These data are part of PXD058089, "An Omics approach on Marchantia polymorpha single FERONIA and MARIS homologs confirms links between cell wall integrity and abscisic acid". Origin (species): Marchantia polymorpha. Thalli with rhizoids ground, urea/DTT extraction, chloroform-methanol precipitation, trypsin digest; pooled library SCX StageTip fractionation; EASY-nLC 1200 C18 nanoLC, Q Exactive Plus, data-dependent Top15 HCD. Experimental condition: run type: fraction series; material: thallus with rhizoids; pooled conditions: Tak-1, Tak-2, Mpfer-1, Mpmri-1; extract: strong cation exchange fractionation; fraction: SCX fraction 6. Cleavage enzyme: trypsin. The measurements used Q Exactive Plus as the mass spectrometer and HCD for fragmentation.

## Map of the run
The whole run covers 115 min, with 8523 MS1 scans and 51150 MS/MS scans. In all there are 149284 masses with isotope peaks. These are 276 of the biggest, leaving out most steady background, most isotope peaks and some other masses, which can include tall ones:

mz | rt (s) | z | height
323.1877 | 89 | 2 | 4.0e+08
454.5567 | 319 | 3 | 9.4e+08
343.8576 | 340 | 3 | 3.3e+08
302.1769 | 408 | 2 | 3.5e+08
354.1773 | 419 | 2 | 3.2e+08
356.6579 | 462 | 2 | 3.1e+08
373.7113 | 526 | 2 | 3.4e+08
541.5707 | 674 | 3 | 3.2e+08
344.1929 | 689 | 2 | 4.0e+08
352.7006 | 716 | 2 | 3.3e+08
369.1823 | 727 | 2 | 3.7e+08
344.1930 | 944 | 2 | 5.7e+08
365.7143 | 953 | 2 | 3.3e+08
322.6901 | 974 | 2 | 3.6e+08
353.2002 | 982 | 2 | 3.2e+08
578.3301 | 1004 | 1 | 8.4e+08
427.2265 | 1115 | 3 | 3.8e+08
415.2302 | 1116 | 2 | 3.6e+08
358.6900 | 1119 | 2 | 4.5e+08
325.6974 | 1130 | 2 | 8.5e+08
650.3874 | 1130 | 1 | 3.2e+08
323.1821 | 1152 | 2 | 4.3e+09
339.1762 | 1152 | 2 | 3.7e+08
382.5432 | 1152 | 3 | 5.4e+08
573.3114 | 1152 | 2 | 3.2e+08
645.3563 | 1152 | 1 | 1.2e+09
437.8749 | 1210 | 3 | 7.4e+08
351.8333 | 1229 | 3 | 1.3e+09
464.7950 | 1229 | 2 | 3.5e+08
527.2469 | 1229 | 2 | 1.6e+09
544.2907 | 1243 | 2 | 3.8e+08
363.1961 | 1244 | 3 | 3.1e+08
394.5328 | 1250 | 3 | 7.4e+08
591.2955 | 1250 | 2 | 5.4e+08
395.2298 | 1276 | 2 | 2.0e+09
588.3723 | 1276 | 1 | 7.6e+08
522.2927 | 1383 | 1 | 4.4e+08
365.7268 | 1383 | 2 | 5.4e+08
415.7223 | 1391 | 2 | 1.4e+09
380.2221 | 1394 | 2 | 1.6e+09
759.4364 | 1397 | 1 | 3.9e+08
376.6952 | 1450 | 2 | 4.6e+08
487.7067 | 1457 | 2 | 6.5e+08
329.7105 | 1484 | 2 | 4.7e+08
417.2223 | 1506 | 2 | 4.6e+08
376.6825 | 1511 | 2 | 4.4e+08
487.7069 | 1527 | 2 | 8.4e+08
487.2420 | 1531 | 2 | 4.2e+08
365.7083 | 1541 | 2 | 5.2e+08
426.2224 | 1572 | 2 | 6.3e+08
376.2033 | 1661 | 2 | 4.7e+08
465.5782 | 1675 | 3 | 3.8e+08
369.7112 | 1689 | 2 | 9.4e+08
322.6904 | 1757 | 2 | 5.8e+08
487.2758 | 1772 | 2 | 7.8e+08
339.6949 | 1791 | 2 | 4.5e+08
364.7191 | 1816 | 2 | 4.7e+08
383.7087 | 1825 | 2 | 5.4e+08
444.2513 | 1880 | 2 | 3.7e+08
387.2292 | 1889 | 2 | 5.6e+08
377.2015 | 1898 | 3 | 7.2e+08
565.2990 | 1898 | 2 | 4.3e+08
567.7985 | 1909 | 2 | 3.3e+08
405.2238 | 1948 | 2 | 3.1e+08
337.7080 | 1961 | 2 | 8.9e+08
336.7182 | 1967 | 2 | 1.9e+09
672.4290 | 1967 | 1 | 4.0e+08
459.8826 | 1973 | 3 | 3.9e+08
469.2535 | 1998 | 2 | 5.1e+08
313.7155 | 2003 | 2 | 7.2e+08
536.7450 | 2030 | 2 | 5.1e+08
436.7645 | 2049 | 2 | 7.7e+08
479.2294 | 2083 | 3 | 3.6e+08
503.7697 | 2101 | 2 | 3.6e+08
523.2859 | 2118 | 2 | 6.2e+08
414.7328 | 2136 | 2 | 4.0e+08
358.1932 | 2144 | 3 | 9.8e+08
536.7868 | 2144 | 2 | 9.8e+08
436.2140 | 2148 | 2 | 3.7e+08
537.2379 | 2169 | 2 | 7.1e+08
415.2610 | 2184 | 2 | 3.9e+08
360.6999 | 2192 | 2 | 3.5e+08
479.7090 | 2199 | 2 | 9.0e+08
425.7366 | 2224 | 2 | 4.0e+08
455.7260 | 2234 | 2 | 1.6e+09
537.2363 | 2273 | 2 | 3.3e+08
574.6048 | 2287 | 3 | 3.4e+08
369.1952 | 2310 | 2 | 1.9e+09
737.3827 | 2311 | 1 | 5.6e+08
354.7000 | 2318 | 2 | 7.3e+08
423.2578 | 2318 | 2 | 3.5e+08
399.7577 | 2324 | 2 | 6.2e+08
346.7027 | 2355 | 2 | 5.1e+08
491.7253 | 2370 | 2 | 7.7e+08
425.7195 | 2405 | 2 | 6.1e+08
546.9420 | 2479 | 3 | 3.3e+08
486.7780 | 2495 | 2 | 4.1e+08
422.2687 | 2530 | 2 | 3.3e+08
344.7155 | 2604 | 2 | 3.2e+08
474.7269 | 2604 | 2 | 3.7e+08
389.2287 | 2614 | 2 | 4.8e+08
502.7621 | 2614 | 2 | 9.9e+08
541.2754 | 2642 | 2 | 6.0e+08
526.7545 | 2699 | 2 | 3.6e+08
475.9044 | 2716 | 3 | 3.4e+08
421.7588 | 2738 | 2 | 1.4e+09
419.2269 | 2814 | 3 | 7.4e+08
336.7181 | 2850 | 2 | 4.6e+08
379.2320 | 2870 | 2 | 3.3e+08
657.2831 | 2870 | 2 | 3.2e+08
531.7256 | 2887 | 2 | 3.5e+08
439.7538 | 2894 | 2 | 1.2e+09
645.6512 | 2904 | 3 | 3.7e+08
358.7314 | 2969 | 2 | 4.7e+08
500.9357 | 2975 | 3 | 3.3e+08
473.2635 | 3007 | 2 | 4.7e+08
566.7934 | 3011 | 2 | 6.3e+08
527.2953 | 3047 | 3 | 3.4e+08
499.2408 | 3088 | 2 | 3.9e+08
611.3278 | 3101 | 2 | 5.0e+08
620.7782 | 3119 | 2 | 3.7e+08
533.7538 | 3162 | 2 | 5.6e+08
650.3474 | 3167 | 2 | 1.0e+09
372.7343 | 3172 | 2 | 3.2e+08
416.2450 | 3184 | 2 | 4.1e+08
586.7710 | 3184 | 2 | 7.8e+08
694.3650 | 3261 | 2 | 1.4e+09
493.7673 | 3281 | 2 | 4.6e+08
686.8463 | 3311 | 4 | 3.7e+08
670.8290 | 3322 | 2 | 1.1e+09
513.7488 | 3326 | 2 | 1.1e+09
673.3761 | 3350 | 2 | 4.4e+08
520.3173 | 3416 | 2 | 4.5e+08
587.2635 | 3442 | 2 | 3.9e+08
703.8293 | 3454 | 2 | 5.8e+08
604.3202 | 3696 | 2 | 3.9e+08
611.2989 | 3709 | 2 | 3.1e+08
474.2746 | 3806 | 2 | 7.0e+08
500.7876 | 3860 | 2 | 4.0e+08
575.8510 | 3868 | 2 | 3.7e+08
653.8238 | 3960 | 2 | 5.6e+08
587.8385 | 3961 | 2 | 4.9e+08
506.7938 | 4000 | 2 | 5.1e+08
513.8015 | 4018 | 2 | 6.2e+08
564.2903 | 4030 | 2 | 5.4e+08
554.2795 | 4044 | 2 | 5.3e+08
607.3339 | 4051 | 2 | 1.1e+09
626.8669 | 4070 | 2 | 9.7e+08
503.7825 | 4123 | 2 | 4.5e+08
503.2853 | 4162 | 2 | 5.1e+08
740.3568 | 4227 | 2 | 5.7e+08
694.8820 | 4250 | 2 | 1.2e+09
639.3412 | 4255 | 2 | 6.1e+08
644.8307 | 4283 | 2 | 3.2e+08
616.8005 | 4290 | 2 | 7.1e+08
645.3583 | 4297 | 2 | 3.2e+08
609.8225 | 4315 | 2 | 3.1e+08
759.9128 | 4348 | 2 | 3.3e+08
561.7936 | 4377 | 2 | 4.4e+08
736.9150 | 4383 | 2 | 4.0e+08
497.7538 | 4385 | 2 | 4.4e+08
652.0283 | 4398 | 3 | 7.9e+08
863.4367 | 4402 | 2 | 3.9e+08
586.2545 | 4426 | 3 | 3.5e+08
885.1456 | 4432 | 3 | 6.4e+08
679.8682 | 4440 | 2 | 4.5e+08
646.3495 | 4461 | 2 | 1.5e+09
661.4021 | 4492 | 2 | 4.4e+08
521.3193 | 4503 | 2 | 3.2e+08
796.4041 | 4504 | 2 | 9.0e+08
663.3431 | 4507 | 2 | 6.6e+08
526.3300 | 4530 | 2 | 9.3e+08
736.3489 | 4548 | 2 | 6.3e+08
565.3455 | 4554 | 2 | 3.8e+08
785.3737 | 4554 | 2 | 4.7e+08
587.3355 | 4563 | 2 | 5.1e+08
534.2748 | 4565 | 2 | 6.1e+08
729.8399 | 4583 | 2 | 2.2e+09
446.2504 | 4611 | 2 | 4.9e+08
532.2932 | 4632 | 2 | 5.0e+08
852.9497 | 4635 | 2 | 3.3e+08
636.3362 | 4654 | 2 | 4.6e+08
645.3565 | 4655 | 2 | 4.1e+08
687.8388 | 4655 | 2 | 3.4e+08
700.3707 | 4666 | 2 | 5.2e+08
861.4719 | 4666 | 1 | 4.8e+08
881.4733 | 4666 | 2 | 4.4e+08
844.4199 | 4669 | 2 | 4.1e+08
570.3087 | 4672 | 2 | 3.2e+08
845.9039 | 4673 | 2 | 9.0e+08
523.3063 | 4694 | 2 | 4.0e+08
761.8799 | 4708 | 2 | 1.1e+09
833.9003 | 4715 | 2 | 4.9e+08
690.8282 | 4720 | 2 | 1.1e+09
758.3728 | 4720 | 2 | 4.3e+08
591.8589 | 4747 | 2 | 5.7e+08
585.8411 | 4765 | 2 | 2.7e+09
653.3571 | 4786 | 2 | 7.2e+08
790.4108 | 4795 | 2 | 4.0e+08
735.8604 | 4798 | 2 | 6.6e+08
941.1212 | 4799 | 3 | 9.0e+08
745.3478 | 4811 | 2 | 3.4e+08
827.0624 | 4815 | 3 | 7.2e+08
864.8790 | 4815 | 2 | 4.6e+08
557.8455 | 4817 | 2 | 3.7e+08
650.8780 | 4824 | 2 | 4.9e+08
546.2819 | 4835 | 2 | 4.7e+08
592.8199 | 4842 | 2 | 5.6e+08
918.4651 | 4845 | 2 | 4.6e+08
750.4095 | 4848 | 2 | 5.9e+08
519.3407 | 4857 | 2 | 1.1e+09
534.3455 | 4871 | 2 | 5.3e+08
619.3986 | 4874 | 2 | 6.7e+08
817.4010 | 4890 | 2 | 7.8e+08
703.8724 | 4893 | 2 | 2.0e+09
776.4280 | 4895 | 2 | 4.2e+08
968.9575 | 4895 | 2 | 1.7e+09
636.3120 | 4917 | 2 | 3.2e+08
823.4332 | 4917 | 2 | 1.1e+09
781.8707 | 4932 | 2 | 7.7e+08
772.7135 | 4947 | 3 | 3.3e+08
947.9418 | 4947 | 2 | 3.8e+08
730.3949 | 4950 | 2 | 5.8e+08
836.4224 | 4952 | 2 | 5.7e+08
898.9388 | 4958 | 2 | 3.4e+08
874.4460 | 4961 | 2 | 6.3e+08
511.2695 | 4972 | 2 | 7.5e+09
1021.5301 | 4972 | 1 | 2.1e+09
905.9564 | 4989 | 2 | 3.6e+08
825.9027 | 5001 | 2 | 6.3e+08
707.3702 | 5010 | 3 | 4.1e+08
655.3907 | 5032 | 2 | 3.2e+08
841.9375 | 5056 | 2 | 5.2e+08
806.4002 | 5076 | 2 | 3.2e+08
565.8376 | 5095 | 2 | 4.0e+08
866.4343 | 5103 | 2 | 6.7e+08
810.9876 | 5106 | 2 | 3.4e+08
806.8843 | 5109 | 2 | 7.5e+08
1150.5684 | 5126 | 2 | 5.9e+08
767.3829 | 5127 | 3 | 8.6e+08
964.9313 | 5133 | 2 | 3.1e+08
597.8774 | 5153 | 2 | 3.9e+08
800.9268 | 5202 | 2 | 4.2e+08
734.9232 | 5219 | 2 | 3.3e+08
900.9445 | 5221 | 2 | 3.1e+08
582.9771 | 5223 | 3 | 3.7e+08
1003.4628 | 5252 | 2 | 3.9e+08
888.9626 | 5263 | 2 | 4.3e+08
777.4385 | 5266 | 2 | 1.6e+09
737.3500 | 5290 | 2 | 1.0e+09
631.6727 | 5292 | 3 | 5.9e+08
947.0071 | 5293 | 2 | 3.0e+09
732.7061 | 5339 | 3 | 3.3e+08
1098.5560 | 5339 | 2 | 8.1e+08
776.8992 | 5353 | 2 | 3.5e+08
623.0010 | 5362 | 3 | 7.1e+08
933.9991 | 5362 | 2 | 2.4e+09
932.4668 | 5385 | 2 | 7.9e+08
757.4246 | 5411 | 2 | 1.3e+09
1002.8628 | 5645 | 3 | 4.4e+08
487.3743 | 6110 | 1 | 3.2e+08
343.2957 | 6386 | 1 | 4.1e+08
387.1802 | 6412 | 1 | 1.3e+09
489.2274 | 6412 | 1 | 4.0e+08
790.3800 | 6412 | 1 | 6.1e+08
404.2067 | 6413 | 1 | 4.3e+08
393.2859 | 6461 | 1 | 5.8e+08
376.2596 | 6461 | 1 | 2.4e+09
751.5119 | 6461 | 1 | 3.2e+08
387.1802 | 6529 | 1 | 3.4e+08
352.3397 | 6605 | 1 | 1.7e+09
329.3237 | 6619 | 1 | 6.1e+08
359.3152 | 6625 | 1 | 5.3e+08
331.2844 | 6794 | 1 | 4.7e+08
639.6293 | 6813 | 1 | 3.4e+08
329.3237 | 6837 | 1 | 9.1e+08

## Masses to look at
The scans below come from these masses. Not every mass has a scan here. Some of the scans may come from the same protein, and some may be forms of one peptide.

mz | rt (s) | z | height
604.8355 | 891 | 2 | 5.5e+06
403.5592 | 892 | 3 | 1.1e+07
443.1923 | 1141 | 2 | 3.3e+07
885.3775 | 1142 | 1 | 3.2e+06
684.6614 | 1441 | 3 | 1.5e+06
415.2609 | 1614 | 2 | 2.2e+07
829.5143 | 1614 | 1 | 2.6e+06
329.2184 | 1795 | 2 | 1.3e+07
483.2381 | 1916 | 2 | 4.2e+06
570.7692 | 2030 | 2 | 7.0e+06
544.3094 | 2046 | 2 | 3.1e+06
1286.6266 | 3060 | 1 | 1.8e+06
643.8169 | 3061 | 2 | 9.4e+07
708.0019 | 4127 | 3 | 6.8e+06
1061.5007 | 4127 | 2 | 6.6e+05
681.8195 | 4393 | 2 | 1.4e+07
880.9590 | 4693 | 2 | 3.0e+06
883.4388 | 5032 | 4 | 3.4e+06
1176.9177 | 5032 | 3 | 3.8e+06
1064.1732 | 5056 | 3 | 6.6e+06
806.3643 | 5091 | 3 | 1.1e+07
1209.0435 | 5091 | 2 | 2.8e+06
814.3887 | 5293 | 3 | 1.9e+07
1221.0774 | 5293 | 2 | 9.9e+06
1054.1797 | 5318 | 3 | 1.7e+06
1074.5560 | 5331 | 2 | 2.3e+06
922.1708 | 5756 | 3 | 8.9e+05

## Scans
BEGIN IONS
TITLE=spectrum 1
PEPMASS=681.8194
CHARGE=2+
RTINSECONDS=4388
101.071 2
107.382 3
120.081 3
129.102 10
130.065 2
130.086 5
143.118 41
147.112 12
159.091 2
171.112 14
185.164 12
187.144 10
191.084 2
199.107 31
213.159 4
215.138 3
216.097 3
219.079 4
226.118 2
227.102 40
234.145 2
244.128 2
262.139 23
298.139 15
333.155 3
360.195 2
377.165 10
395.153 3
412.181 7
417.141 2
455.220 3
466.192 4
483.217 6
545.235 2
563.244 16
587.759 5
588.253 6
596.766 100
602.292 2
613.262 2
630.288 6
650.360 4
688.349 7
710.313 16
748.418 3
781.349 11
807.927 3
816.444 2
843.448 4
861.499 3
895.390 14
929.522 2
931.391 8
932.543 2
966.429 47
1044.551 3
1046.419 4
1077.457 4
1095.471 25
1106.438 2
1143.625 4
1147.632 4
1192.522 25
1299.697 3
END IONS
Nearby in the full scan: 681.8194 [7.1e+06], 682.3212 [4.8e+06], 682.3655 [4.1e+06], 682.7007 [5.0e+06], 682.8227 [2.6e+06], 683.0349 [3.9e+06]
Sequence: AVPEANAFWDDK
Est. probability: 0.99
Other contenders: none
Ions assigned:
596.766  y10++
966.429  y8+
143.118  a2+
227.102  int PE
199.107  int PE-CO
1095.471  y9+
1192.522  y10+
262.139  y2+
710.313  y5+
563.244  y4+
298.139  int PEA
171.112  b2+
895.390  y7+
147.112  y1+
781.349  y6+
129.102  y1-H2O+
377.165  y3+
412.181  int PEAN
483.217  int PEANA
588.253  y10-NH3++
630.288  int PEANAF
587.759  y10-H2O++
130.086  y1-NH3+
1077.457  y9-H2O+
120.081  imm. F
333.155  int NAF
244.128  y2-H2O+
159.091  imm. W
545.235  y4-H2O+
417.141  int WDD
Probable second peptide in the scan: VIM[+15.9949]ASEVGVVDIKPEEVSK, 3+, precursor 682.37. Ions: b2+ 213.159, y2+ 234.145, b3+ 360.195, y6+ 688.349, y7+ 816.444, y8+ 929.522, y9+ 1044.551, y10+ 1143.625

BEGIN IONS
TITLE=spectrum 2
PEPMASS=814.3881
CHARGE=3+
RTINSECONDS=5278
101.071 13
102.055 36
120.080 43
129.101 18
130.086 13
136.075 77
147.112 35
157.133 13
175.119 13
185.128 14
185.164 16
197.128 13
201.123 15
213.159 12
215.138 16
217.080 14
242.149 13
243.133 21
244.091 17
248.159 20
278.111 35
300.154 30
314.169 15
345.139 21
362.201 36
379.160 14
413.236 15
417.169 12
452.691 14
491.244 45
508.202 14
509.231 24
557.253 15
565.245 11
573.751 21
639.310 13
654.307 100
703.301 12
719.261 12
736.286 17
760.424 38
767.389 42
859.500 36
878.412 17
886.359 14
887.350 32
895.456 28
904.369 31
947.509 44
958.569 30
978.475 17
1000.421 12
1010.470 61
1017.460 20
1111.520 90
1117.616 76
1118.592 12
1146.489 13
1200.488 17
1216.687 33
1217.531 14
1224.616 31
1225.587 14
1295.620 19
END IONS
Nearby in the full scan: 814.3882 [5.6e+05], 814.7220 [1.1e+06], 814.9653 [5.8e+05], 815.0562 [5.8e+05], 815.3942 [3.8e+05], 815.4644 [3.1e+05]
Sequence: YNTENGGPALEALTDQIYENTK
Est. probability: 0.99
Other contenders: none
Ions assigned:
654.307  y5+
1111.520  y9+
136.075  imm. Y
1010.470  y8+
491.244  y4+
767.389  y6+
102.055  imm. E
362.201  y3+
278.111  b2+
147.112  y1+
887.350  b9-NH3+
1224.616  y10+
904.369  b9+
895.456  y7+
345.139  int NTE
243.133  int LE
248.159  y2+
1017.460  b10+
129.101  y1-H2O+
244.091  int EN
736.286  b7+
878.412  y7-NH3+
215.138  int LT
314.169  int ALE
217.080  int TD
1217.531  b12+
185.128  int AL
886.359  b9-H2O+
379.160  b3+
508.202  b4+
101.071  imm. Q
1146.489  b11+
130.086  y1-NH3+
157.133  int AL-CO
197.128  int LT-H2O
242.149  int QI
719.261  b7-NH3+

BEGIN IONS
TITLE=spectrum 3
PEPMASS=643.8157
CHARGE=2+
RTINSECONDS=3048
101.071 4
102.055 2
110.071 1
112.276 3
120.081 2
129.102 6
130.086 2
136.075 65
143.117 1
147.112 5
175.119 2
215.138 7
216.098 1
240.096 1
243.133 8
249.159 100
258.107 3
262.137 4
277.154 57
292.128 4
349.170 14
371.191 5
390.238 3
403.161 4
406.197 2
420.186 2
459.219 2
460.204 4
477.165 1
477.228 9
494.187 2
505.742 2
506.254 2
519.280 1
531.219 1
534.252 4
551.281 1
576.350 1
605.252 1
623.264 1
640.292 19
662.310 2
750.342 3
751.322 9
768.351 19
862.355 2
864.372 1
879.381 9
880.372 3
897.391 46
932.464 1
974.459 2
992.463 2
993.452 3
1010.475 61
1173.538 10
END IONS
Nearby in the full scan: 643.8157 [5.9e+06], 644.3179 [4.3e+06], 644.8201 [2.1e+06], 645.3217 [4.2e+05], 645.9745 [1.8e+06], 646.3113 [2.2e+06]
Sequence: LYIEQYQSDK
Est. probability: 0.99
Other contenders: none
Ions assigned:
249.159  a2+
136.075  imm. Y
1010.475  y8+
277.154  b2+
897.391  y7+
640.292  y5+
768.351  y6+
349.170  y3+
1173.538  y9+
879.381  y7-H2O+
477.228  y4+
751.322  y6-NH3+
243.133  int IE
215.138  int IE-CO
129.102  y1-H2O+
147.112  y1+
371.191  int IEQ
460.204  y4-NH3+
292.128  int QY
101.071  imm. Q
262.137  y2+
534.252  int YIEQ
390.238  b3+
750.342  y6-H2O+
993.452  y8-NH3+
880.372  y7-NH3+
258.107  int EQ
420.186  int QYQ
992.463  y8-H2O+
459.219  y4-H2O+
130.086  y1-NH3+
102.055  imm. E
505.742  y8++
494.187  int YQSD
406.197  int YIE
240.096  int EQ-H2O
519.280  b4+
216.098  int QS
623.264  y5-NH3+

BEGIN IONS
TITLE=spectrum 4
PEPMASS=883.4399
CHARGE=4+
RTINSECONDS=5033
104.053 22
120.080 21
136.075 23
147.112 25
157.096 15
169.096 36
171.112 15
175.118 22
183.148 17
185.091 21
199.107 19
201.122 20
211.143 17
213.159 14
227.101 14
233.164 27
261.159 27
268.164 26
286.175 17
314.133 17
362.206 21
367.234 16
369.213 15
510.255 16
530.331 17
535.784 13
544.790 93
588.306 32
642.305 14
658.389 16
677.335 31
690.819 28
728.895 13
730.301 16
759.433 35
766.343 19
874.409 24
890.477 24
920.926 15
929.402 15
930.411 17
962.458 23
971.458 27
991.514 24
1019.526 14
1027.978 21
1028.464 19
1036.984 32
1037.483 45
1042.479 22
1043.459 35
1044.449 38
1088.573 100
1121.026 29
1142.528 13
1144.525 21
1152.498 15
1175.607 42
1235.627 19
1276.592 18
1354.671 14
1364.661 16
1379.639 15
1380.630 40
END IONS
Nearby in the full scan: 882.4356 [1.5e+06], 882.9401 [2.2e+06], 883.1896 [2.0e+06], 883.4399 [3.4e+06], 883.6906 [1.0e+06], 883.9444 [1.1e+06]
Sequence: SPEPVSSSPAPDVPHENITMPALSPTMTQGNVLK at M+2
Est. probability: 0.90
Other contenders: none
Ions assigned:
1088.573  y10+
544.790  y10++
1037.483  b20++ M+1
1175.607  y11+
169.096  int PA
759.433  y7+
588.306  y11++
1036.984  b20++
1121.026  b22++
971.458  b19++
147.112  y1+
991.514  y9+
890.477  y8+
962.458  b19-H2O++
104.053  imm. M
185.091  b2+
1027.978  b20-H2O++
201.122  int LS
1028.464  b20-NH3++
199.107  int PT
530.331  y5+
314.133  b3+
658.389  y6+
510.255  b5+
369.213  int PALS
157.096  a2+
171.112  int PT-CO
920.926  b18++
213.159  int VL
227.101  int PE
535.784  y10-H2O++
728.895  y14++

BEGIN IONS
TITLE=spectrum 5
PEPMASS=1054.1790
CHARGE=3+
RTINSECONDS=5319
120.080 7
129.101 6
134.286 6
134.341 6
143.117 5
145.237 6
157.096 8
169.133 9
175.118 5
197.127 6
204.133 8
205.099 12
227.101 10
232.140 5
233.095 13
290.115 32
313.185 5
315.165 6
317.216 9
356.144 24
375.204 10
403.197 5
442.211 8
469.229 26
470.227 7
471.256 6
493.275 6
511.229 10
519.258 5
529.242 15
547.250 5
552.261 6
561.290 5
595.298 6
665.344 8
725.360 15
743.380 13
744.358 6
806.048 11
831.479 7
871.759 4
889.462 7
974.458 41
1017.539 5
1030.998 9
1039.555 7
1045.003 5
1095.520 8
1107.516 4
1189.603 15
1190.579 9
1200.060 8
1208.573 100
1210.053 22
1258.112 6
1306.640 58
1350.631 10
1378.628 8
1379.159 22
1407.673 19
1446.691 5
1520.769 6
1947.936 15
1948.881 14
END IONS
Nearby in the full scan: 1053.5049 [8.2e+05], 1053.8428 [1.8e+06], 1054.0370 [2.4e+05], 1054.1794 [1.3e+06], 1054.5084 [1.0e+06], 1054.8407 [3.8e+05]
Sequence: TMGLGSPVPEEIPEFGAAADGDADRNMILGK at M+2
Est. probability: 0.99
Other contenders: none
Ions assigned:
1208.573  y23++
1306.640  y25++
974.458  y19++
290.115  b3+
469.229  int PEEI
356.144  int PEE
725.360  b8-H2O+
1189.603  y11+
529.242  b6-H2O+
1947.936  y19+
743.380  b8+
233.095  b2+
205.099  a2+
227.101  int PE
375.204  a4+
169.133  int PV-CO
317.216  y3+
1030.998  y20++
442.211  b5-H2O+
1378.628  y27++
665.344  int PVPEEI
1095.520  y21++
204.133  y2+
1200.060  y23-NH3++
831.479  y7+
120.080  imm. F
552.261  int PVPEE
1258.112  y24++
595.298  y11++
315.165  int GLGS
197.127  int PV
129.101  y1-H2O+
403.197  b4+
547.250  b6+
1017.539  y9+
519.258  a6+
1446.691  y14+

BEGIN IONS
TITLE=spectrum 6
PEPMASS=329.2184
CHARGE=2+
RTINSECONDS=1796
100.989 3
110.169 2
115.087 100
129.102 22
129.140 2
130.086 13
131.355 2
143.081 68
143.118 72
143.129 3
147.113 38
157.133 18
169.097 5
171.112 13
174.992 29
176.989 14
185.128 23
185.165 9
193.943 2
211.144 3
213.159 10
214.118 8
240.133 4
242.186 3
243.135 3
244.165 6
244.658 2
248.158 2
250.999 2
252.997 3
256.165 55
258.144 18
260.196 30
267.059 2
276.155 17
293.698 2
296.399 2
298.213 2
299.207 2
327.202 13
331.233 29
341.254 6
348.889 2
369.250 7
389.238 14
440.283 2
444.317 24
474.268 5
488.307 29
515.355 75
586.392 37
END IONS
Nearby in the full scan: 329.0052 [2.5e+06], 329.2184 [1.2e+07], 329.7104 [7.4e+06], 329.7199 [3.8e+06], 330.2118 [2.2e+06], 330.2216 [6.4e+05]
Sequence: AAALALK
Est. probability: 0.99
Other contenders: none
Ions assigned:
115.087  a2+
515.355  y5+
143.081  b2+
256.165  int AAL
147.113  y1+
586.392  y6+
260.196  y2+
331.233  y3+
444.317  y4+
185.128  int AL
129.102  y1-H2O+
157.133  int AL-CO
130.086  y1-NH3+
327.202  b4+
214.118  b3+
369.250  int ALAL
242.186  y2-H2O+
298.213  int LAL
299.207  a4+
293.698  y6++

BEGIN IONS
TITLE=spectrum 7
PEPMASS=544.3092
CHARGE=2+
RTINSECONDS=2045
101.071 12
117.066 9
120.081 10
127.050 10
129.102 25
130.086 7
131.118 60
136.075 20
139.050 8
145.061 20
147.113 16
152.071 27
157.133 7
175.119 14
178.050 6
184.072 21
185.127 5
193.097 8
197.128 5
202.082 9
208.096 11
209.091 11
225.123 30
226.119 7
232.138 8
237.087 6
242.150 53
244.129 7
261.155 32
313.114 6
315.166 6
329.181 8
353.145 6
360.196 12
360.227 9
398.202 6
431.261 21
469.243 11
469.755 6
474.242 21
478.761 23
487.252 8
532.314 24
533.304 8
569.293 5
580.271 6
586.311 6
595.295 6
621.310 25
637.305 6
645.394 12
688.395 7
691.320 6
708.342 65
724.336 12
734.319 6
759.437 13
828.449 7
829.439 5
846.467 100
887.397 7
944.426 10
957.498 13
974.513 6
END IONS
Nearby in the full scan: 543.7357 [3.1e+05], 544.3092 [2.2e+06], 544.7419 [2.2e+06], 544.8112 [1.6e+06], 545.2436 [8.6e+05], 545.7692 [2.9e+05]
Sequence: LQSNLTAVNK
Est. probability: 0.99
Other contenders: none
Ions assigned:
846.467  y8+
242.150  b2+
261.155  y2+
225.123  b2-NH3+
129.102  y1-H2O+
532.314  y5+
478.761  y9-H2O++
184.072  int SN-H2O
431.261  y4+
147.113  y1+
957.498  y9-NH3+
759.437  y7+
645.394  y6+
101.071  imm. Q
202.082  int SN
360.227  y3+
329.181  b3+
130.086  y1-NH3+
244.129  y2-NH3+
828.449  y8-H2O+
315.166  int SNL
829.439  y8-NH3+

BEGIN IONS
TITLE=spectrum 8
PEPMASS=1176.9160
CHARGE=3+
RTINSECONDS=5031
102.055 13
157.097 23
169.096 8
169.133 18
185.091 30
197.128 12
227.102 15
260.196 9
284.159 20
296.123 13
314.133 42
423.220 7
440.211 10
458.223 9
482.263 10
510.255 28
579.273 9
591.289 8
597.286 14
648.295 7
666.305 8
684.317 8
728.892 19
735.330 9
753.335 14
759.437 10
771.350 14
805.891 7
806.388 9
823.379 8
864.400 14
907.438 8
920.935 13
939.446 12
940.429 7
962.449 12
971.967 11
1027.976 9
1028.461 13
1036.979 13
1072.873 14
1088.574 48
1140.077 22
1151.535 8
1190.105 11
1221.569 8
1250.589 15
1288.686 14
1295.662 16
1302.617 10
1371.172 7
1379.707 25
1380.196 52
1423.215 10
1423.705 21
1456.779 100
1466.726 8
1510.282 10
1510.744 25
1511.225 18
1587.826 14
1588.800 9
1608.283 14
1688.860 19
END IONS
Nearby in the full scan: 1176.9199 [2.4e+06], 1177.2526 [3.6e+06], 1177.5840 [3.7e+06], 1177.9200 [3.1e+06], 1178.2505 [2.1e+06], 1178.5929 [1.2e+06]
Sequence: SPEPVSSSPAPDVPHENITMPALSPTMTQGNVLK
Est. probability: 0.95
Other contenders: none
Ions assigned:
1456.779  y14+
1088.574  y10+
314.133  b3+
185.091  b2+
510.255  b5+
1379.707  y26++
157.097  a2+
1140.077  y21++
1423.705  y27++ M+1
284.159  int PVS
1688.860  y16+
728.892  y14++
169.133  int PV-CO
1295.662  y24++
227.102  int PE
1250.589  b13+
597.286  b6+
864.400  b17++
1288.686  y12+
753.335  b8-H2O+
771.350  b8+
1587.826  y15+
1036.979  b20++
920.935  b18++
1028.461  b20-NH3++
296.123  b3-H2O+
102.055  imm. E
962.449  b19-H2O++
939.446  b10+
197.128  int PV
759.437  y7+
482.263  a5+
1423.215  y27++
579.273  b6-H2O+
458.223  int ENIT
1027.976  b20-H2O++
260.196  y2+
666.305  b7-H2O+
684.317  b7+
1466.726  y28++
591.289  int PHENI
169.096  int PA
423.220  int PEPV
1371.172  y26-NH3++

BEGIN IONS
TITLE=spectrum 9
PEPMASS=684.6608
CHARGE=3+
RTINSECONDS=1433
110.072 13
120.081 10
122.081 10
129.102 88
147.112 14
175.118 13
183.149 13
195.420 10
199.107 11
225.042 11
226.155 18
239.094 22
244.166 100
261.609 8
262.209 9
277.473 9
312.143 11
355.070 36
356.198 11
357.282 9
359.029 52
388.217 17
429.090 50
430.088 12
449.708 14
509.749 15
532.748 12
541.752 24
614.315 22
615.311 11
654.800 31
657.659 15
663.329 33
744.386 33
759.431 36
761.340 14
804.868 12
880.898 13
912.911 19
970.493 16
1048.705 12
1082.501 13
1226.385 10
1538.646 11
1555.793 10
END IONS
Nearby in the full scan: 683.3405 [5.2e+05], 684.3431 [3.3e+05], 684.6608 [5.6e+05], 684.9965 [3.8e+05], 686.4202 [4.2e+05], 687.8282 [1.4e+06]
Sequence: KVDTAGTAPEPSHM[+15.9949]PESGPK
Est. probability: 0.99
Other contenders: none
Ions assigned:
244.166  y2+
129.102  y1-H2O+
663.329  precursor-CH4SO+++
744.386  b8+
654.800  y12++
541.752  y10++
614.315  y6+
912.911  y18++
226.155  y2-H2O+
388.217  y4+
970.493  b10+
509.749  y10-CH4SO++
761.340  y7+
147.112  y1+
449.708  y8++
1082.501  y10+
110.072  imm. H
532.748  y10-H2O++
804.868  y16++

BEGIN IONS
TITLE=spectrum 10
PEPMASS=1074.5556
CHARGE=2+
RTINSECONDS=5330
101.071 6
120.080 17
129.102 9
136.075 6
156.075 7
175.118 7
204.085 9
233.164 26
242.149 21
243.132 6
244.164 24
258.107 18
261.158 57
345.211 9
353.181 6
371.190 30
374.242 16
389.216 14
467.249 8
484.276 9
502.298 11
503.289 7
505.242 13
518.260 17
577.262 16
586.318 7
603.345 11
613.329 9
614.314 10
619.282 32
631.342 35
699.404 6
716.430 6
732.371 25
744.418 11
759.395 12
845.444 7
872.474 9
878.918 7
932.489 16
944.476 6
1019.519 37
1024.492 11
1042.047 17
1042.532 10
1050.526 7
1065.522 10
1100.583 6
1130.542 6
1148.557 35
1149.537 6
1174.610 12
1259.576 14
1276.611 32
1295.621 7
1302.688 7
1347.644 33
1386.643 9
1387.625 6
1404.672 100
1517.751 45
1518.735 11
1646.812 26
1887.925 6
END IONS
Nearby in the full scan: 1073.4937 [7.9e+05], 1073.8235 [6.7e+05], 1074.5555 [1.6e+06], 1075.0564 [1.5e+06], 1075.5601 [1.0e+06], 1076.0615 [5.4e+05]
Sequence: IFLQELGAQESSLLNC[+57.0215]TPK
Est. probability: 0.99
Other contenders: none
Ions assigned:
1404.672  y13+
261.158  b2+
1517.751  y14+
1019.519  y9+
1148.557  y10+
631.342  b5+
1347.644  y12+
619.282  y5+
1276.611  y11+
371.190  int LQE
1646.812  y15+
233.164  a2+
732.371  y6+
244.164  y2+
242.149  int LQ
258.107  int QE
120.080  imm. F
518.260  int FLQE
932.489  y8+
374.242  b3+
389.216  int FLQ
1259.576  y11-NH3+
505.242  y4+
759.395  y14++
744.418  b6+
502.298  b4+
603.345  a5+
1065.522  precursor-H2O++
614.314  b5-NH3+
129.102  y1-H2O+
484.276  int LQEL
872.474  b8+
345.211  y3+
613.329  b5-H2O+
1386.643  y13-H2O+
845.444  y7+
878.918  y16-H2O++
1130.542  y10-H2O+
1887.925  y17+
944.476  y17++
101.071  imm. Q
1387.625  y13-NH3+
716.430  a6+
353.181  int LQE-H2O
243.132  int EL

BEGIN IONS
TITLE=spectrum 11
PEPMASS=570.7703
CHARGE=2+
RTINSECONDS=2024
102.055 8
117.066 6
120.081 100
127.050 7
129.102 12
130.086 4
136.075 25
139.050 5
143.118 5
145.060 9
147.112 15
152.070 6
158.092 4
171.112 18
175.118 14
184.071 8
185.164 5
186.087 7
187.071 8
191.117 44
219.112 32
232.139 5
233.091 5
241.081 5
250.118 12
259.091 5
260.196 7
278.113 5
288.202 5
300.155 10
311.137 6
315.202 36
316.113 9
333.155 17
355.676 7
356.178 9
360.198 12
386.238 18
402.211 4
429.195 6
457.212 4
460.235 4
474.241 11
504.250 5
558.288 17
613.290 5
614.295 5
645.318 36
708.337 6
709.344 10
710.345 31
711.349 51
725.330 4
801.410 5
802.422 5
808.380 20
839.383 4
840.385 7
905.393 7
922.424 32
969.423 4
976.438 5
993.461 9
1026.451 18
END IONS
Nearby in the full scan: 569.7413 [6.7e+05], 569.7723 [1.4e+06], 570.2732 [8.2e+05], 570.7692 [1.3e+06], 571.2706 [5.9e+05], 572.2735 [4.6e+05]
Sequence: FANYSGDAPAK
Est. probability: 0.99
Other contenders: none
Ions assigned:
120.081  imm. F
191.117  a2+
315.202  y3+
645.318  y7+
922.424  y9+
219.112  b2+
136.075  imm. Y
808.380  y8+
386.238  y4+
333.155  b3+
558.288  y6+
147.112  y1+
250.118  int NY-CO
129.102  y1-H2O+
145.060  int SG
993.461  y10+
187.071  int DA
186.087  int AN
127.050  int SG-H2O
117.066  int SG-CO
278.113  int NY
976.438  y10-NH3+
130.086  y1-NH3+
158.092  int AN-CO

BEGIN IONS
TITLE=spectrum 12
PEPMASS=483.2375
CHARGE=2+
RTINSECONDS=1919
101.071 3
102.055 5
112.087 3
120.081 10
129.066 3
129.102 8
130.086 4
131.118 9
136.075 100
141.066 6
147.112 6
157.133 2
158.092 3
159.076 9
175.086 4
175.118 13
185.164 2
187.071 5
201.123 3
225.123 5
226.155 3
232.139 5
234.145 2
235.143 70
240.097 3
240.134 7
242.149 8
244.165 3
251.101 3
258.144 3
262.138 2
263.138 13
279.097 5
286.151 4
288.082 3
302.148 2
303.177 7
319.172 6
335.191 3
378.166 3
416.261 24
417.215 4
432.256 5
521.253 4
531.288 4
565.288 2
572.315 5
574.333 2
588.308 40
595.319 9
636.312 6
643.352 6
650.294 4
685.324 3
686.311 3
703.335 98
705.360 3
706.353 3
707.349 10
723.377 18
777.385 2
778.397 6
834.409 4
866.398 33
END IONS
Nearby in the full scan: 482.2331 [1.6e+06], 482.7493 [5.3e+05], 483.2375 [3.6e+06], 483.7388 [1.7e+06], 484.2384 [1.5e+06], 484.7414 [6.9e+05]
Sequence: VYDGDIAGR
Est. probability: 0.99
Other contenders: none
Ions assigned:
136.075  imm. Y
703.335  y7+
235.143  a2+
588.308  y6+
866.398  y8+
416.261  y4+
263.138  b2+
175.118  y1+
242.149  int IAG
303.177  y3+
279.097  int YD
232.139  y2+
531.288  y5+
286.151  y3-NH3+
378.166  b3+
129.066  int AG
251.101  int YD-CO
288.082  int DGD
686.311  y7-NH3+
685.324  y7-H2O+
158.092  y1-NH3+
112.087  imm. R-NH3
101.071  int AG-CO

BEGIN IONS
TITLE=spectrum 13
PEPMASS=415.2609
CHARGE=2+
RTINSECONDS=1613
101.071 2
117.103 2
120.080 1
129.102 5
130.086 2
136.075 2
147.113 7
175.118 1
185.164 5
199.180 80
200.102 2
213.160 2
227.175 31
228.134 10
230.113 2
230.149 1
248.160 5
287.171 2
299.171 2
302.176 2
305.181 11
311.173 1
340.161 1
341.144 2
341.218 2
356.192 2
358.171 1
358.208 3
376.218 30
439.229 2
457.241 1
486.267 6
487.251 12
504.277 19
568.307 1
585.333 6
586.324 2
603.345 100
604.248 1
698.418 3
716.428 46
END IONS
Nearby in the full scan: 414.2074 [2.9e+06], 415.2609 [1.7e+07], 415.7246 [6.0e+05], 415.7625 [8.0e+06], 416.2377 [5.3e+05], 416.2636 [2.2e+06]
Sequence: ILVQAGTK
Est. probability: 0.99
Other contenders: none
Ions assigned:
603.345  y6+
199.180  a2+
716.428  y7+
227.175  b2+
376.218  y4+
504.277  y5+
487.251  y5-NH3+
305.181  y3+
228.134  int VQ
147.113  y1+
585.333  y6-H2O+
486.267  y5-H2O+
185.164  int LV-CO
129.102  y1-H2O+
248.160  y2+
358.208  y4-H2O+
698.418  y7-H2O+
356.192  int VQAG
341.218  int LVQ
213.160  int LV
101.071  imm. Q
299.171  int VQA
586.324  y6-NH3+
130.086  y1-NH3+
302.176  y6++
287.171  y3-H2O+
200.102  int QA
230.113  int AGT
230.149  y2-H2O+
358.171  int QAGT

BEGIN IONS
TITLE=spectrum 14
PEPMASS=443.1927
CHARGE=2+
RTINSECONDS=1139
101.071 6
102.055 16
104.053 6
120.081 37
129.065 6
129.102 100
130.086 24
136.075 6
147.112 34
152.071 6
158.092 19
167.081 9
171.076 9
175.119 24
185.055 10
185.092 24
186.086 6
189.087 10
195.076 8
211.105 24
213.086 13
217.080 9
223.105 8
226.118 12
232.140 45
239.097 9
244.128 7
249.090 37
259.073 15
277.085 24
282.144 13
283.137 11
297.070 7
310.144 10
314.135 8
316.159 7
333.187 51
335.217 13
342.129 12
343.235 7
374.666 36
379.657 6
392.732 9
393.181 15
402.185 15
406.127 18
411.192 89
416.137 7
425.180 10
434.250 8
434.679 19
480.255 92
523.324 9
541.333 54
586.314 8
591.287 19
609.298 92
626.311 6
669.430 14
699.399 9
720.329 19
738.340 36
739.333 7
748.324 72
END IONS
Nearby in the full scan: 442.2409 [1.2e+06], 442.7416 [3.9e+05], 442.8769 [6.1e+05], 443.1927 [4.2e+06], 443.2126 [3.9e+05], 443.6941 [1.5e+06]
Sequence: M[+15.9949]EEFTGR
Est. probability: 0.99
Other contenders: none
Ions assigned:
480.255  y4+
609.298  y5+
411.192  precursor-CH4SO++
333.187  y3+
232.140  y2+
249.090  a2+
120.081  imm. F
738.340  y6+
277.085  b2+
175.119  y1+
720.329  y6-H2O+
434.679  precursor-NH3++
591.287  y5-H2O+
158.092  y1-NH3+
406.127  b3+
102.055  imm. E
259.073  b2-H2O+
213.086  b2-CH4SO+
342.129  b3-CH4SO+
316.159  y3-NH3+
104.053  imm. M

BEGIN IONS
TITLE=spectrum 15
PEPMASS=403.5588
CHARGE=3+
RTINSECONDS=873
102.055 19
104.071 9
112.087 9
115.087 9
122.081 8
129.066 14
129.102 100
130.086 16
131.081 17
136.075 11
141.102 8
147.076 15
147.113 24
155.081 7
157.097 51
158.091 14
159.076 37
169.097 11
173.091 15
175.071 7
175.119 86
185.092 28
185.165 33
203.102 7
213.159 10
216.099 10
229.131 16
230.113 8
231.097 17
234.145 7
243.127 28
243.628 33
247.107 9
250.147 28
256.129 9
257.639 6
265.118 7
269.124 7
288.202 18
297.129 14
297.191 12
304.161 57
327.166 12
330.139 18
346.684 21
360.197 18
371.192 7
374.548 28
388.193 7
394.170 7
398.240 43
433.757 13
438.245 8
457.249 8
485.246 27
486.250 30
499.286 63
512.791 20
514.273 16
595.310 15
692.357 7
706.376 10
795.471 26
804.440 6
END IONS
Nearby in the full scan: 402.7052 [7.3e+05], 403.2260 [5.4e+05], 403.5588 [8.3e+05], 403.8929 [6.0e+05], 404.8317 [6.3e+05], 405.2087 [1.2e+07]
Sequence: SPSAAPAKPPASK
Est. probability: 0.99
Other contenders: none
Ions assigned:
129.102  y1-H2O+
499.286  y5+
157.097  a2+
398.240  y8++
185.092  b2+
250.147  y5++
374.548  y12+++
795.471  y8+
147.113  y1+
512.791  y11++
130.086  y1-NH3+
433.757  y9++
327.166  int PSAA
297.191  int PAK
256.129  int PSA
230.113  int SAA
234.145  y2+

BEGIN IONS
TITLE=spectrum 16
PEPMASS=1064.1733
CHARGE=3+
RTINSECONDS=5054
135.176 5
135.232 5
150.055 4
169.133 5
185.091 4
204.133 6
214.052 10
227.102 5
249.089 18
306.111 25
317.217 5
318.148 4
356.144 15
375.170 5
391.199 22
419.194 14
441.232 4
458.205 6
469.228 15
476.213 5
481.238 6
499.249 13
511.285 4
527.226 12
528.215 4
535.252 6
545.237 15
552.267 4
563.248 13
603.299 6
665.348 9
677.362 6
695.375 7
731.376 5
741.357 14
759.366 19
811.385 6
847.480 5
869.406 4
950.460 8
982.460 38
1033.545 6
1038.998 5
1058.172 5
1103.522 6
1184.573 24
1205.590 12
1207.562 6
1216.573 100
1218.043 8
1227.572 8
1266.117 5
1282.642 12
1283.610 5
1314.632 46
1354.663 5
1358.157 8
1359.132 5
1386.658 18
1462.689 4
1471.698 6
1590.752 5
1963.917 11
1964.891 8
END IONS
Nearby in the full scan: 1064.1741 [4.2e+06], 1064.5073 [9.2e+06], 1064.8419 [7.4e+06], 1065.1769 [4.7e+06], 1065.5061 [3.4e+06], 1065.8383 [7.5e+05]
Sequence: TM[+15.9949]GLGSPVPEEIPEFGAAADGDADRNM[+15.9949]ILGK
Est. probability: 0.99
Other contenders: none
Ions assigned:
1216.573  y23++
1314.632  y25++
982.460  y19++
306.111  b3+
1184.573  y23-CH4SO++
391.199  a4+
759.366  b8+
1386.658  y27++
249.089  b2+
356.144  int PEE
545.237  b6-H2O+
469.228  int PEEI
419.194  b4+
741.357  b8-H2O+
499.249  b6-CH4SO+
563.248  b6+
1205.590  y11+
1963.917  y19+
665.348  int PVPEEI
1358.157  y26++
950.460  y19-CH4SO++
695.375  b8-CH4SO+
1207.562  y23-H2O++
603.299  y11++
458.205  b5-H2O+
1033.545  y9+
1471.698  y29++
1103.522  y21++
535.252  a6+
204.133  y2+
1038.998  y20++
847.480  y7+
1266.117  y24++
227.102  int PE
1354.663  y27-CH4SO++
731.376  a8+
476.213  b5+
1590.752  y16+
1058.172  precursor-H2O+++
317.217  y3+
375.170  int NM[+15.9949]I
552.267  int PVPEE
185.091  b2-CH4SO+
1462.689  y14+
869.406  y17++
318.148  int M[+15.9949]GL

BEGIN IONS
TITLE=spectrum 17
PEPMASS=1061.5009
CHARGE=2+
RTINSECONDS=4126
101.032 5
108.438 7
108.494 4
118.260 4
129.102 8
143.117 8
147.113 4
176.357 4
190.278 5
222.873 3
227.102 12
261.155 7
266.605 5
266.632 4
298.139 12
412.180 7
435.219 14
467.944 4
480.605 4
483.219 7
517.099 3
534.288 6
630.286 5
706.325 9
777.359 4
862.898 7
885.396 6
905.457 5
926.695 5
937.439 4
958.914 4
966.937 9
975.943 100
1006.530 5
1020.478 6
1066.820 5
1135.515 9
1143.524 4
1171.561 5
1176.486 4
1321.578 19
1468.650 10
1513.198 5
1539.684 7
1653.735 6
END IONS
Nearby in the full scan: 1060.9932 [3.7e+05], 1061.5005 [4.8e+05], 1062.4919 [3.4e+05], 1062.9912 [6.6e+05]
Sequence: AVPEANAFWDDKAGDVSSNK at M+1
Est. probability: 0.99
Other contenders: none
Ions assigned:
975.943  y18++
1321.578  y12+
435.219  y4+
227.102  int PE
298.139  int PEA
1468.650  y13+
966.937  y18-H2O++
706.325  y7+
1135.515  y11+
143.117  a2+
129.102  y1-H2O+
412.180  int PEAN
862.898  y16++
483.219  int PEANA
261.155  y2+
1539.684  y14+
1020.478  y10+
534.288  y5+
1653.735  y15+
630.286  int PEANAF
905.457  y9+
777.359  y8+
147.113  y1+

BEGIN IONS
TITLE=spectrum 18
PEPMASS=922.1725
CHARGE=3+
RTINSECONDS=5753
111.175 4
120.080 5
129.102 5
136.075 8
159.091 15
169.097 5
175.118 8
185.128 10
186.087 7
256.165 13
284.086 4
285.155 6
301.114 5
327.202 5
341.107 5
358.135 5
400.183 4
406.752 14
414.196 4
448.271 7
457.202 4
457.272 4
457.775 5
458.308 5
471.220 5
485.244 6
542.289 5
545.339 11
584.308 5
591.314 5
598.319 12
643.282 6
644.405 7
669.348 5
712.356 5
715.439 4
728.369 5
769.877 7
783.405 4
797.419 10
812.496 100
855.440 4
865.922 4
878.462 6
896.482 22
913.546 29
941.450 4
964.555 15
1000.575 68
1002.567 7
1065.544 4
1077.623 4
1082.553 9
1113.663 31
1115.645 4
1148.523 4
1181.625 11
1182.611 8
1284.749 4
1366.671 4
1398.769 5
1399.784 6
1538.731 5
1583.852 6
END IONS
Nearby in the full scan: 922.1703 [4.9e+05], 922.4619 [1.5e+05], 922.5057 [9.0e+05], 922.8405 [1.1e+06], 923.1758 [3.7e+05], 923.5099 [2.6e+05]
Sequence: IAAAN[+0.9840]GVAQVWVGQDGLLSTPAVSGIIR
Est. probability: 0.95
Other contenders: none
Ions assigned:
812.496  y8+
1000.575  y10+
1113.663  y11+
913.546  y9+
896.482  b10+
159.091  imm. W
406.752  y8++
256.165  b3+
598.319  b7+
1181.625  b12+
545.339  y5+
797.419  b9+
185.128  b2+
1082.553  b11+
175.118  y1+
644.405  y6+
448.271  y9-H2O++
186.087  int GQ
285.155  int VGQ
878.462  b10-H2O+
1583.852  y16+
358.135  int GQDG
458.308  y4+
301.114  int GQD
1398.769  y14+
1538.731  b16+
169.097  int PA
669.348  b8+
327.202  b4+
414.196  int QDGL
1065.544  b11-NH3+
400.183  int VGQD
457.272  y9++
715.439  y7+

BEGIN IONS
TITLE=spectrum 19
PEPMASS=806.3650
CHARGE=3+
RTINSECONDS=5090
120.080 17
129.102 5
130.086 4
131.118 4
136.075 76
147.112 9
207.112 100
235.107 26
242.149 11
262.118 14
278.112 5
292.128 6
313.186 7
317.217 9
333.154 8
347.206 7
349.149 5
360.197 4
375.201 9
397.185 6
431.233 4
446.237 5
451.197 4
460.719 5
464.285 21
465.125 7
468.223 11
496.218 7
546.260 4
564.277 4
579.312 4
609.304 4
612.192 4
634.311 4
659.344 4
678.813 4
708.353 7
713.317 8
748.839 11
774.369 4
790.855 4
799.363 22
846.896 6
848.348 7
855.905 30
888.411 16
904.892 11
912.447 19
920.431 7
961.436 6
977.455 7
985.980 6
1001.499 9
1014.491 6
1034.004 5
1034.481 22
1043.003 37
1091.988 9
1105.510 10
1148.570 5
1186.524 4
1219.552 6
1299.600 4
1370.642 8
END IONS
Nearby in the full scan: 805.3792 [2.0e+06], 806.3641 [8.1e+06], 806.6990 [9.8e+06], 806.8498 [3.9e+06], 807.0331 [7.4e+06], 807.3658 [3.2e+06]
Sequence: AYGGFILTAS[+79.9663]HNAGGPDEDFGIK
Est. probability: 0.95
Other contenders: none
Ions assigned:
207.112  a2+
136.075  imm. Y
1043.003  y21-H3PO4++
855.905  y17-H3PO4++
235.107  b2+
799.363  y16-H3PO4++
1034.481  y10+
464.285  y4+
912.447  y18-H3PO4++
120.080  imm. F
262.118  int GGF
468.223  a5+
904.892  y17++
748.839  y15-H3PO4++
1105.510  y11+
1091.988  y21++
375.201  int GGFI
317.217  y3+
147.112  y1+
713.317  y14-H3PO4++
496.218  b5+
708.353  y6+
977.455  y9+
920.431  y8+
848.348  y16++
292.128  b3+
985.980  y19-H3PO4++
1219.552  y12+
961.436  y18++
1014.491  y20-H3PO4++
129.102  y1-H2O+
349.149  b4+
278.112  int YGG
460.719  y8++
130.086  y1-NH3+
579.312  y5+
609.304  b6+
678.813  y13++

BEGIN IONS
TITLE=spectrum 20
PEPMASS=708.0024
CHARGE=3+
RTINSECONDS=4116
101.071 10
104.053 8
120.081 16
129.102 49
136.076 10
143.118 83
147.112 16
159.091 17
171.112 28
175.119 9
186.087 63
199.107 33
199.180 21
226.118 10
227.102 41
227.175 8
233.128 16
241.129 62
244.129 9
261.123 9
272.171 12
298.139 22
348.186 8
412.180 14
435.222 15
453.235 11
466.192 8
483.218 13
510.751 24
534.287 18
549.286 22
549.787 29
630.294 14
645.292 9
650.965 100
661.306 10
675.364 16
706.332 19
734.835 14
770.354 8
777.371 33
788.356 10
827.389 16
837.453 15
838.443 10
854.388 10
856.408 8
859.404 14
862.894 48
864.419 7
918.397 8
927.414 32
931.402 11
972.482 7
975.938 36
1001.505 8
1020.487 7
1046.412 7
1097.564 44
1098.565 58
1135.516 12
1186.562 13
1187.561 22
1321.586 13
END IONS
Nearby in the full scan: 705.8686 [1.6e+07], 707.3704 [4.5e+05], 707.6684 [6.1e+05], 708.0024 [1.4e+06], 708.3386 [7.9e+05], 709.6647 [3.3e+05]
Sequence: AVPEANAFWDDKAGDVSSNK at M+1
Est. probability: 0.99
Other contenders: none
Ions assigned:
650.965  y18+++
143.118  a2+
129.102  y1-H2O+
862.894  y16++
975.938  y18++
777.371  y8+
927.414  y17++
171.112  b2+
510.751  y10++
298.139  int PEA
706.332  y7+
534.287  y5+
159.091  imm. W
147.112  y1+
120.081  imm. F
435.222  y4+
412.180  int PEAN
734.835  y13++
483.218  int PEANA
1321.586  y12+
1135.516  y11+
453.235  y9++
661.306  y12++
854.388  y16-NH3++
244.129  y2-NH3+
348.186  y3+
770.354  y14++
1020.487  y10+

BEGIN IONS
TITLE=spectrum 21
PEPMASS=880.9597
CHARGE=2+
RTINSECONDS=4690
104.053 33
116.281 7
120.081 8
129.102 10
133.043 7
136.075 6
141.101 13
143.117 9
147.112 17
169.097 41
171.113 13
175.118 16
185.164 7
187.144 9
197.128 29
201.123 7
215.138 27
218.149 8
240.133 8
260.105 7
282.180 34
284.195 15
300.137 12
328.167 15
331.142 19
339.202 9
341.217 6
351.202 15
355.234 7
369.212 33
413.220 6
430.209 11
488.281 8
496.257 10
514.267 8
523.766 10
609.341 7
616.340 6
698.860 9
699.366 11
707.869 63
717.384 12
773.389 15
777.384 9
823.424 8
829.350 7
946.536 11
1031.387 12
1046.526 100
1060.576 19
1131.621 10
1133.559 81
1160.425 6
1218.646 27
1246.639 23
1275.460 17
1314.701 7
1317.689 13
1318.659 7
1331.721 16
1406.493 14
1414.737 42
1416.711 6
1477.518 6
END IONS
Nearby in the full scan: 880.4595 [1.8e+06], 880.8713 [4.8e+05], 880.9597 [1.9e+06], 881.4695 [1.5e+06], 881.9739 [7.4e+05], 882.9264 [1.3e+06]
Sequence: ITMPALSPTMTQGNVAK at M+1
Est. probability: 0.99
Other contenders: none
Ions assigned:
1046.526  y10+
1133.559  y11+
707.869  y14++
1414.737  y14+
169.097  int PA
282.180  int PAL
104.053  imm. M
369.212  int PALS
197.128  b2-H2O+
215.138  b2+
1246.639  y12+
147.112  y1+
773.389  y15++
328.167  b3-H2O+
1317.689  y13+
171.113  int VA
141.101  int PA-CO
300.137  int MPA
717.384  y7+
699.366  y14-H2O++ M+1
129.102  y1-H2O+
496.257  b5-H2O+
523.766  y10++
698.860  y14-H2O++
187.144  a2+
143.117  int VA-CO
218.149  y2+
488.281  y5+
514.267  b5+
609.341  b6-H2O+
201.123  y2-NH3+
413.220  int MPAL
616.340  y6+

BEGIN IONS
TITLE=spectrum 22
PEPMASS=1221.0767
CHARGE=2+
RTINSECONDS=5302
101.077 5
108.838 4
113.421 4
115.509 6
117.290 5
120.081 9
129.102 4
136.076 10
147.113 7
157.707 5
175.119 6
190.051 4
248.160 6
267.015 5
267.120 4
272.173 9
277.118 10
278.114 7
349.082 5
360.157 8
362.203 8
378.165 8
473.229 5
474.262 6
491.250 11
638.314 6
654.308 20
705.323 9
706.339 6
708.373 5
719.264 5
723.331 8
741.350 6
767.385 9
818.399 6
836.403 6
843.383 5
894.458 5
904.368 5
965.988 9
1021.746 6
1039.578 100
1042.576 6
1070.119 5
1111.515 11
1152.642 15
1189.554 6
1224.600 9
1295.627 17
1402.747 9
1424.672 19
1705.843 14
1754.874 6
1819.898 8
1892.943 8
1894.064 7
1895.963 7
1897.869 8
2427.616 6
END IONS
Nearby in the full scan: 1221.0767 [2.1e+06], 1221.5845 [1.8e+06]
The same neutral mass as scan 2, at another charge and at about the same time. Recurring here: that scan's y1+, y2+, y3+, y4+, y5+, y6+, y9+ and y10+.
Sequence: YNTENGGPALEALTDQIYENTK
Est. probability: 0.99
Other contenders: none
Ions assigned:
654.308  y5+
1424.672  y12+
1295.627  y11+
1705.843  y15+
1111.515  y9+
491.250  y4+
136.076  imm. Y
767.385  y6+
1224.600  y10+
362.203  y3+
1819.898  y17+
147.113  y1+
278.114  b2+
248.160  y2+
719.264  b7-NH3+
473.229  y4-H2O+
904.368  b9+
129.102  y1-H2O+

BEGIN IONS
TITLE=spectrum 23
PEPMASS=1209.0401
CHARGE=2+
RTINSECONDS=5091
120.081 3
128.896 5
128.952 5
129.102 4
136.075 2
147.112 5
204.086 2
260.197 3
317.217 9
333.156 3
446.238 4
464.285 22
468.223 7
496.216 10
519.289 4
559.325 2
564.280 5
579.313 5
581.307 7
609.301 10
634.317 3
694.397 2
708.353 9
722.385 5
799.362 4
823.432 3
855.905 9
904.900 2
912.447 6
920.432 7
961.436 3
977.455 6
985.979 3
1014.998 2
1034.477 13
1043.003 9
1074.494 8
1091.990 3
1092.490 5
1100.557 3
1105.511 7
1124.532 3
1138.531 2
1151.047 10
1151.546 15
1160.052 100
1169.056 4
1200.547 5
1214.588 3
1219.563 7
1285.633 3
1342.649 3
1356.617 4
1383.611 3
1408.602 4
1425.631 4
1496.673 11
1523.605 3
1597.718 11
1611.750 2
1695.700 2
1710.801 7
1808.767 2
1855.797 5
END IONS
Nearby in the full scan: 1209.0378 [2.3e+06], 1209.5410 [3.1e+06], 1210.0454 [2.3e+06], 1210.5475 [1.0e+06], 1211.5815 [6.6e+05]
Same neutral mass as scan 19, at another charge and at about the same time. Shared peaks include scan 19's y8+, y9+, y10+, y11+, y12+, y17++, y18++ and y21++.
Sequence: AYGGFILTAS[+79.9663]HNAGGPDEDFGIK
Est. probability: 0.99
Other contenders: none
Ions assigned:
1160.052  precursor-H3PO4++
464.285  y4+
1034.477  y10+
1496.673  y15-H3PO4+
1597.718  y16-H3PO4+
609.301  b6+
496.216  b5+
708.353  y6+
855.905  y17-H3PO4++
317.217  y3+
1043.003  y21-H3PO4++
581.307  a6+
468.223  a5+
1710.801  y17-H3PO4+
1105.511  y11+
920.432  y8+
1219.563  y12+
977.455  y9+
912.447  y18-H3PO4++
579.313  y5+
147.112  y1+
722.385  b7+
1092.490  y21++ M+1
1356.617  y13+
1425.631  y14-H3PO4+
799.362  y16-H3PO4++
129.102  y1-H2O+
1285.633  b13-H3PO4+
260.197  y2+
1091.990  y21++
961.436  y18++
1342.649  b14-H3PO4+
823.432  b8+
1383.611  b13+
1214.588  b12-H3PO4+
1100.557  b11-H3PO4+
1523.605  y14+
1124.532  y22-H3PO4++
120.081  imm. F
985.979  y19-H3PO4++
136.075  imm. Y
1808.767  y17+
1695.700  y16+
904.900  y17++
1611.750  b17-H3PO4+

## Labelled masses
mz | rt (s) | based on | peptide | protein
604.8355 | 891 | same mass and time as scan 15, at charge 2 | SPSAAPAKPPASK | Dihydrolipoamide acetyltransferase component of pyruvate dehydrogenase complex (A0A176VKM5)
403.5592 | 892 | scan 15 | SPSAAPAKPPASK | Dihydrolipoamide acetyltransferase component of pyruvate dehydrogenase complex (A0A176VKM5)
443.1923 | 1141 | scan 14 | M[+15.9949]EEFTGR | phosphoglucomutase (alpha-D-glucose-1,6-bisphosphate-dependent) (A0A176WDE1)
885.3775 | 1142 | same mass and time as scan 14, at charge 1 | M[+15.9949]EEFTGR | phosphoglucomutase (alpha-D-glucose-1,6-bisphosphate-dependent) (A0A176WDE1)
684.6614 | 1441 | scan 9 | KVDTAGTAPEPSHM[+15.9949]PESGPK | Dihydrolipoamide acetyltransferase component of pyruvate dehydrogenase complex (A0A176VKM5)
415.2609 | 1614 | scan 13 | ILVQAGTK | Dihydrolipoamide acetyltransferase component of pyruvate dehydrogenase complex (A0A176VKM5)
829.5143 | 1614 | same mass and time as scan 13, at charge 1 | ILVQAGTK | Dihydrolipoamide acetyltransferase component of pyruvate dehydrogenase complex (A0A176VKM5)
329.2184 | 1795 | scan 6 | AAALALK | Dihydrolipoamide acetyltransferase component of pyruvate dehydrogenase complex (A0A176VKM5)
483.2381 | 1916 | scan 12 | VYDGDIAGR | Dihydrolipoamide acetyltransferase component of pyruvate dehydrogenase complex (A0A176VKM5)
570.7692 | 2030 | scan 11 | FANYSGDAPAK | Dihydrolipoamide acetyltransferase component of pyruvate dehydrogenase complex (A0A176VKM5)
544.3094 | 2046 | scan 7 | LQSNLTAVNK | phosphoglucomutase (alpha-D-glucose-1,6-bisphosphate-dependent) (A0A176WDE1)
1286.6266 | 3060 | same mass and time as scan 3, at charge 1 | LYIEQYQSDK | phosphoglucomutase (alpha-D-glucose-1,6-bisphosphate-dependent) (A0A176WDE1)
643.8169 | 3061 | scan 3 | LYIEQYQSDK | phosphoglucomutase (alpha-D-glucose-1,6-bisphosphate-dependent) (A0A176WDE1)
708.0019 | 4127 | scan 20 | AVPEANAFWDDKAGDVSSNK at M+1 | Dihydrolipoamide acetyltransferase component of pyruvate dehydrogenase complex (A0A176VKM5)
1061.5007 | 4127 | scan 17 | AVPEANAFWDDKAGDVSSNK at M+1 | Dihydrolipoamide acetyltransferase component of pyruvate dehydrogenase complex (A0A176VKM5)
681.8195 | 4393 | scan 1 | AVPEANAFWDDK | Dihydrolipoamide acetyltransferase component of pyruvate dehydrogenase complex (A0A176VKM5)
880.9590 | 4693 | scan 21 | ITMPALSPTMTQGNVAK at M+1 | Dihydrolipoamide acetyltransferase component of pyruvate dehydrogenase complex (A0A176VKM5)
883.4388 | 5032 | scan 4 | SPEPVSSSPAPDVPHENITMPALSPTMTQGNVLK at M+2 | Dihydrolipoamide acetyltransferase component of pyruvate dehydrogenase complex (A0A176VKM5)
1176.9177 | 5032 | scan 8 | SPEPVSSSPAPDVPHENITMPALSPTMTQGNVLK | Dihydrolipoamide acetyltransferase component of pyruvate dehydrogenase complex (A0A176VKM5)
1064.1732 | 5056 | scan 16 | TM[+15.9949]GLGSPVPEEIPEFGAAADGDADRNM[+15.9949]ILGK | phosphoglucomutase (alpha-D-glucose-1,6-bisphosphate-dependent) (A0A176WDE1)
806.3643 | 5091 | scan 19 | AYGGFILTAS[+79.9663]HNAGGPDEDFGIK | phosphoglucomutase (alpha-D-glucose-1,6-bisphosphate-dependent) (A0A176WDE1)
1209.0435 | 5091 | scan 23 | AYGGFILTAS[+79.9663]HNAGGPDEDFGIK | phosphoglucomutase (alpha-D-glucose-1,6-bisphosphate-dependent) (A0A176WDE1)
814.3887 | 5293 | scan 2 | YNTENGGPALEALTDQIYENTK | phosphoglucomutase (alpha-D-glucose-1,6-bisphosphate-dependent) (A0A176WDE1)
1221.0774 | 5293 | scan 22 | YNTENGGPALEALTDQIYENTK | phosphoglucomutase (alpha-D-glucose-1,6-bisphosphate-dependent) (A0A176WDE1)
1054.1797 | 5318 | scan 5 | TMGLGSPVPEEIPEFGAAADGDADRNMILGK at M+2 | phosphoglucomutase (alpha-D-glucose-1,6-bisphosphate-dependent) (A0A176WDE1)
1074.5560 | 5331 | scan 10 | IFLQELGAQESSLLNC[+57.0215]TPK | phosphoglucomutase (alpha-D-glucose-1,6-bisphosphate-dependent) (A0A176WDE1)
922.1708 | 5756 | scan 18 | IAAAN[+0.9840]GVAQVWVGQDGLLSTPAVSGIIR | phosphoglucomutase (alpha-D-glucose-1,6-bisphosphate-dependent) (A0A176WDE1)

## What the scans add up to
- Scans 1, 4, 6, 8, 9, 11, 12, 13, 15, 17, 20 and 21: 10 peptides of Dihydrolipoamide acetyltransferase component of pyruvate dehydrogenase complex (AXG93_3256s1060, A0A176VKM5). These scans cover residues 587-603, 669-679, 695-728, 766-773, 815-834, 883-895, 968-994 and 1160-1168 of its 1185 residues.
- Scans 2, 3, 5, 7, 10, 14, 16, 18, 19, 22 and 23: 8 peptides of phosphoglucomutase (alpha-D-glucose-1,6-bisphosphate-dependent) (AXG93_2956s1270, A0A176WDE1). These scans cover residues 185-212, 222-266, 348-366, 387-417, 574-583, 643-652 and 676-682 of its 689 residues.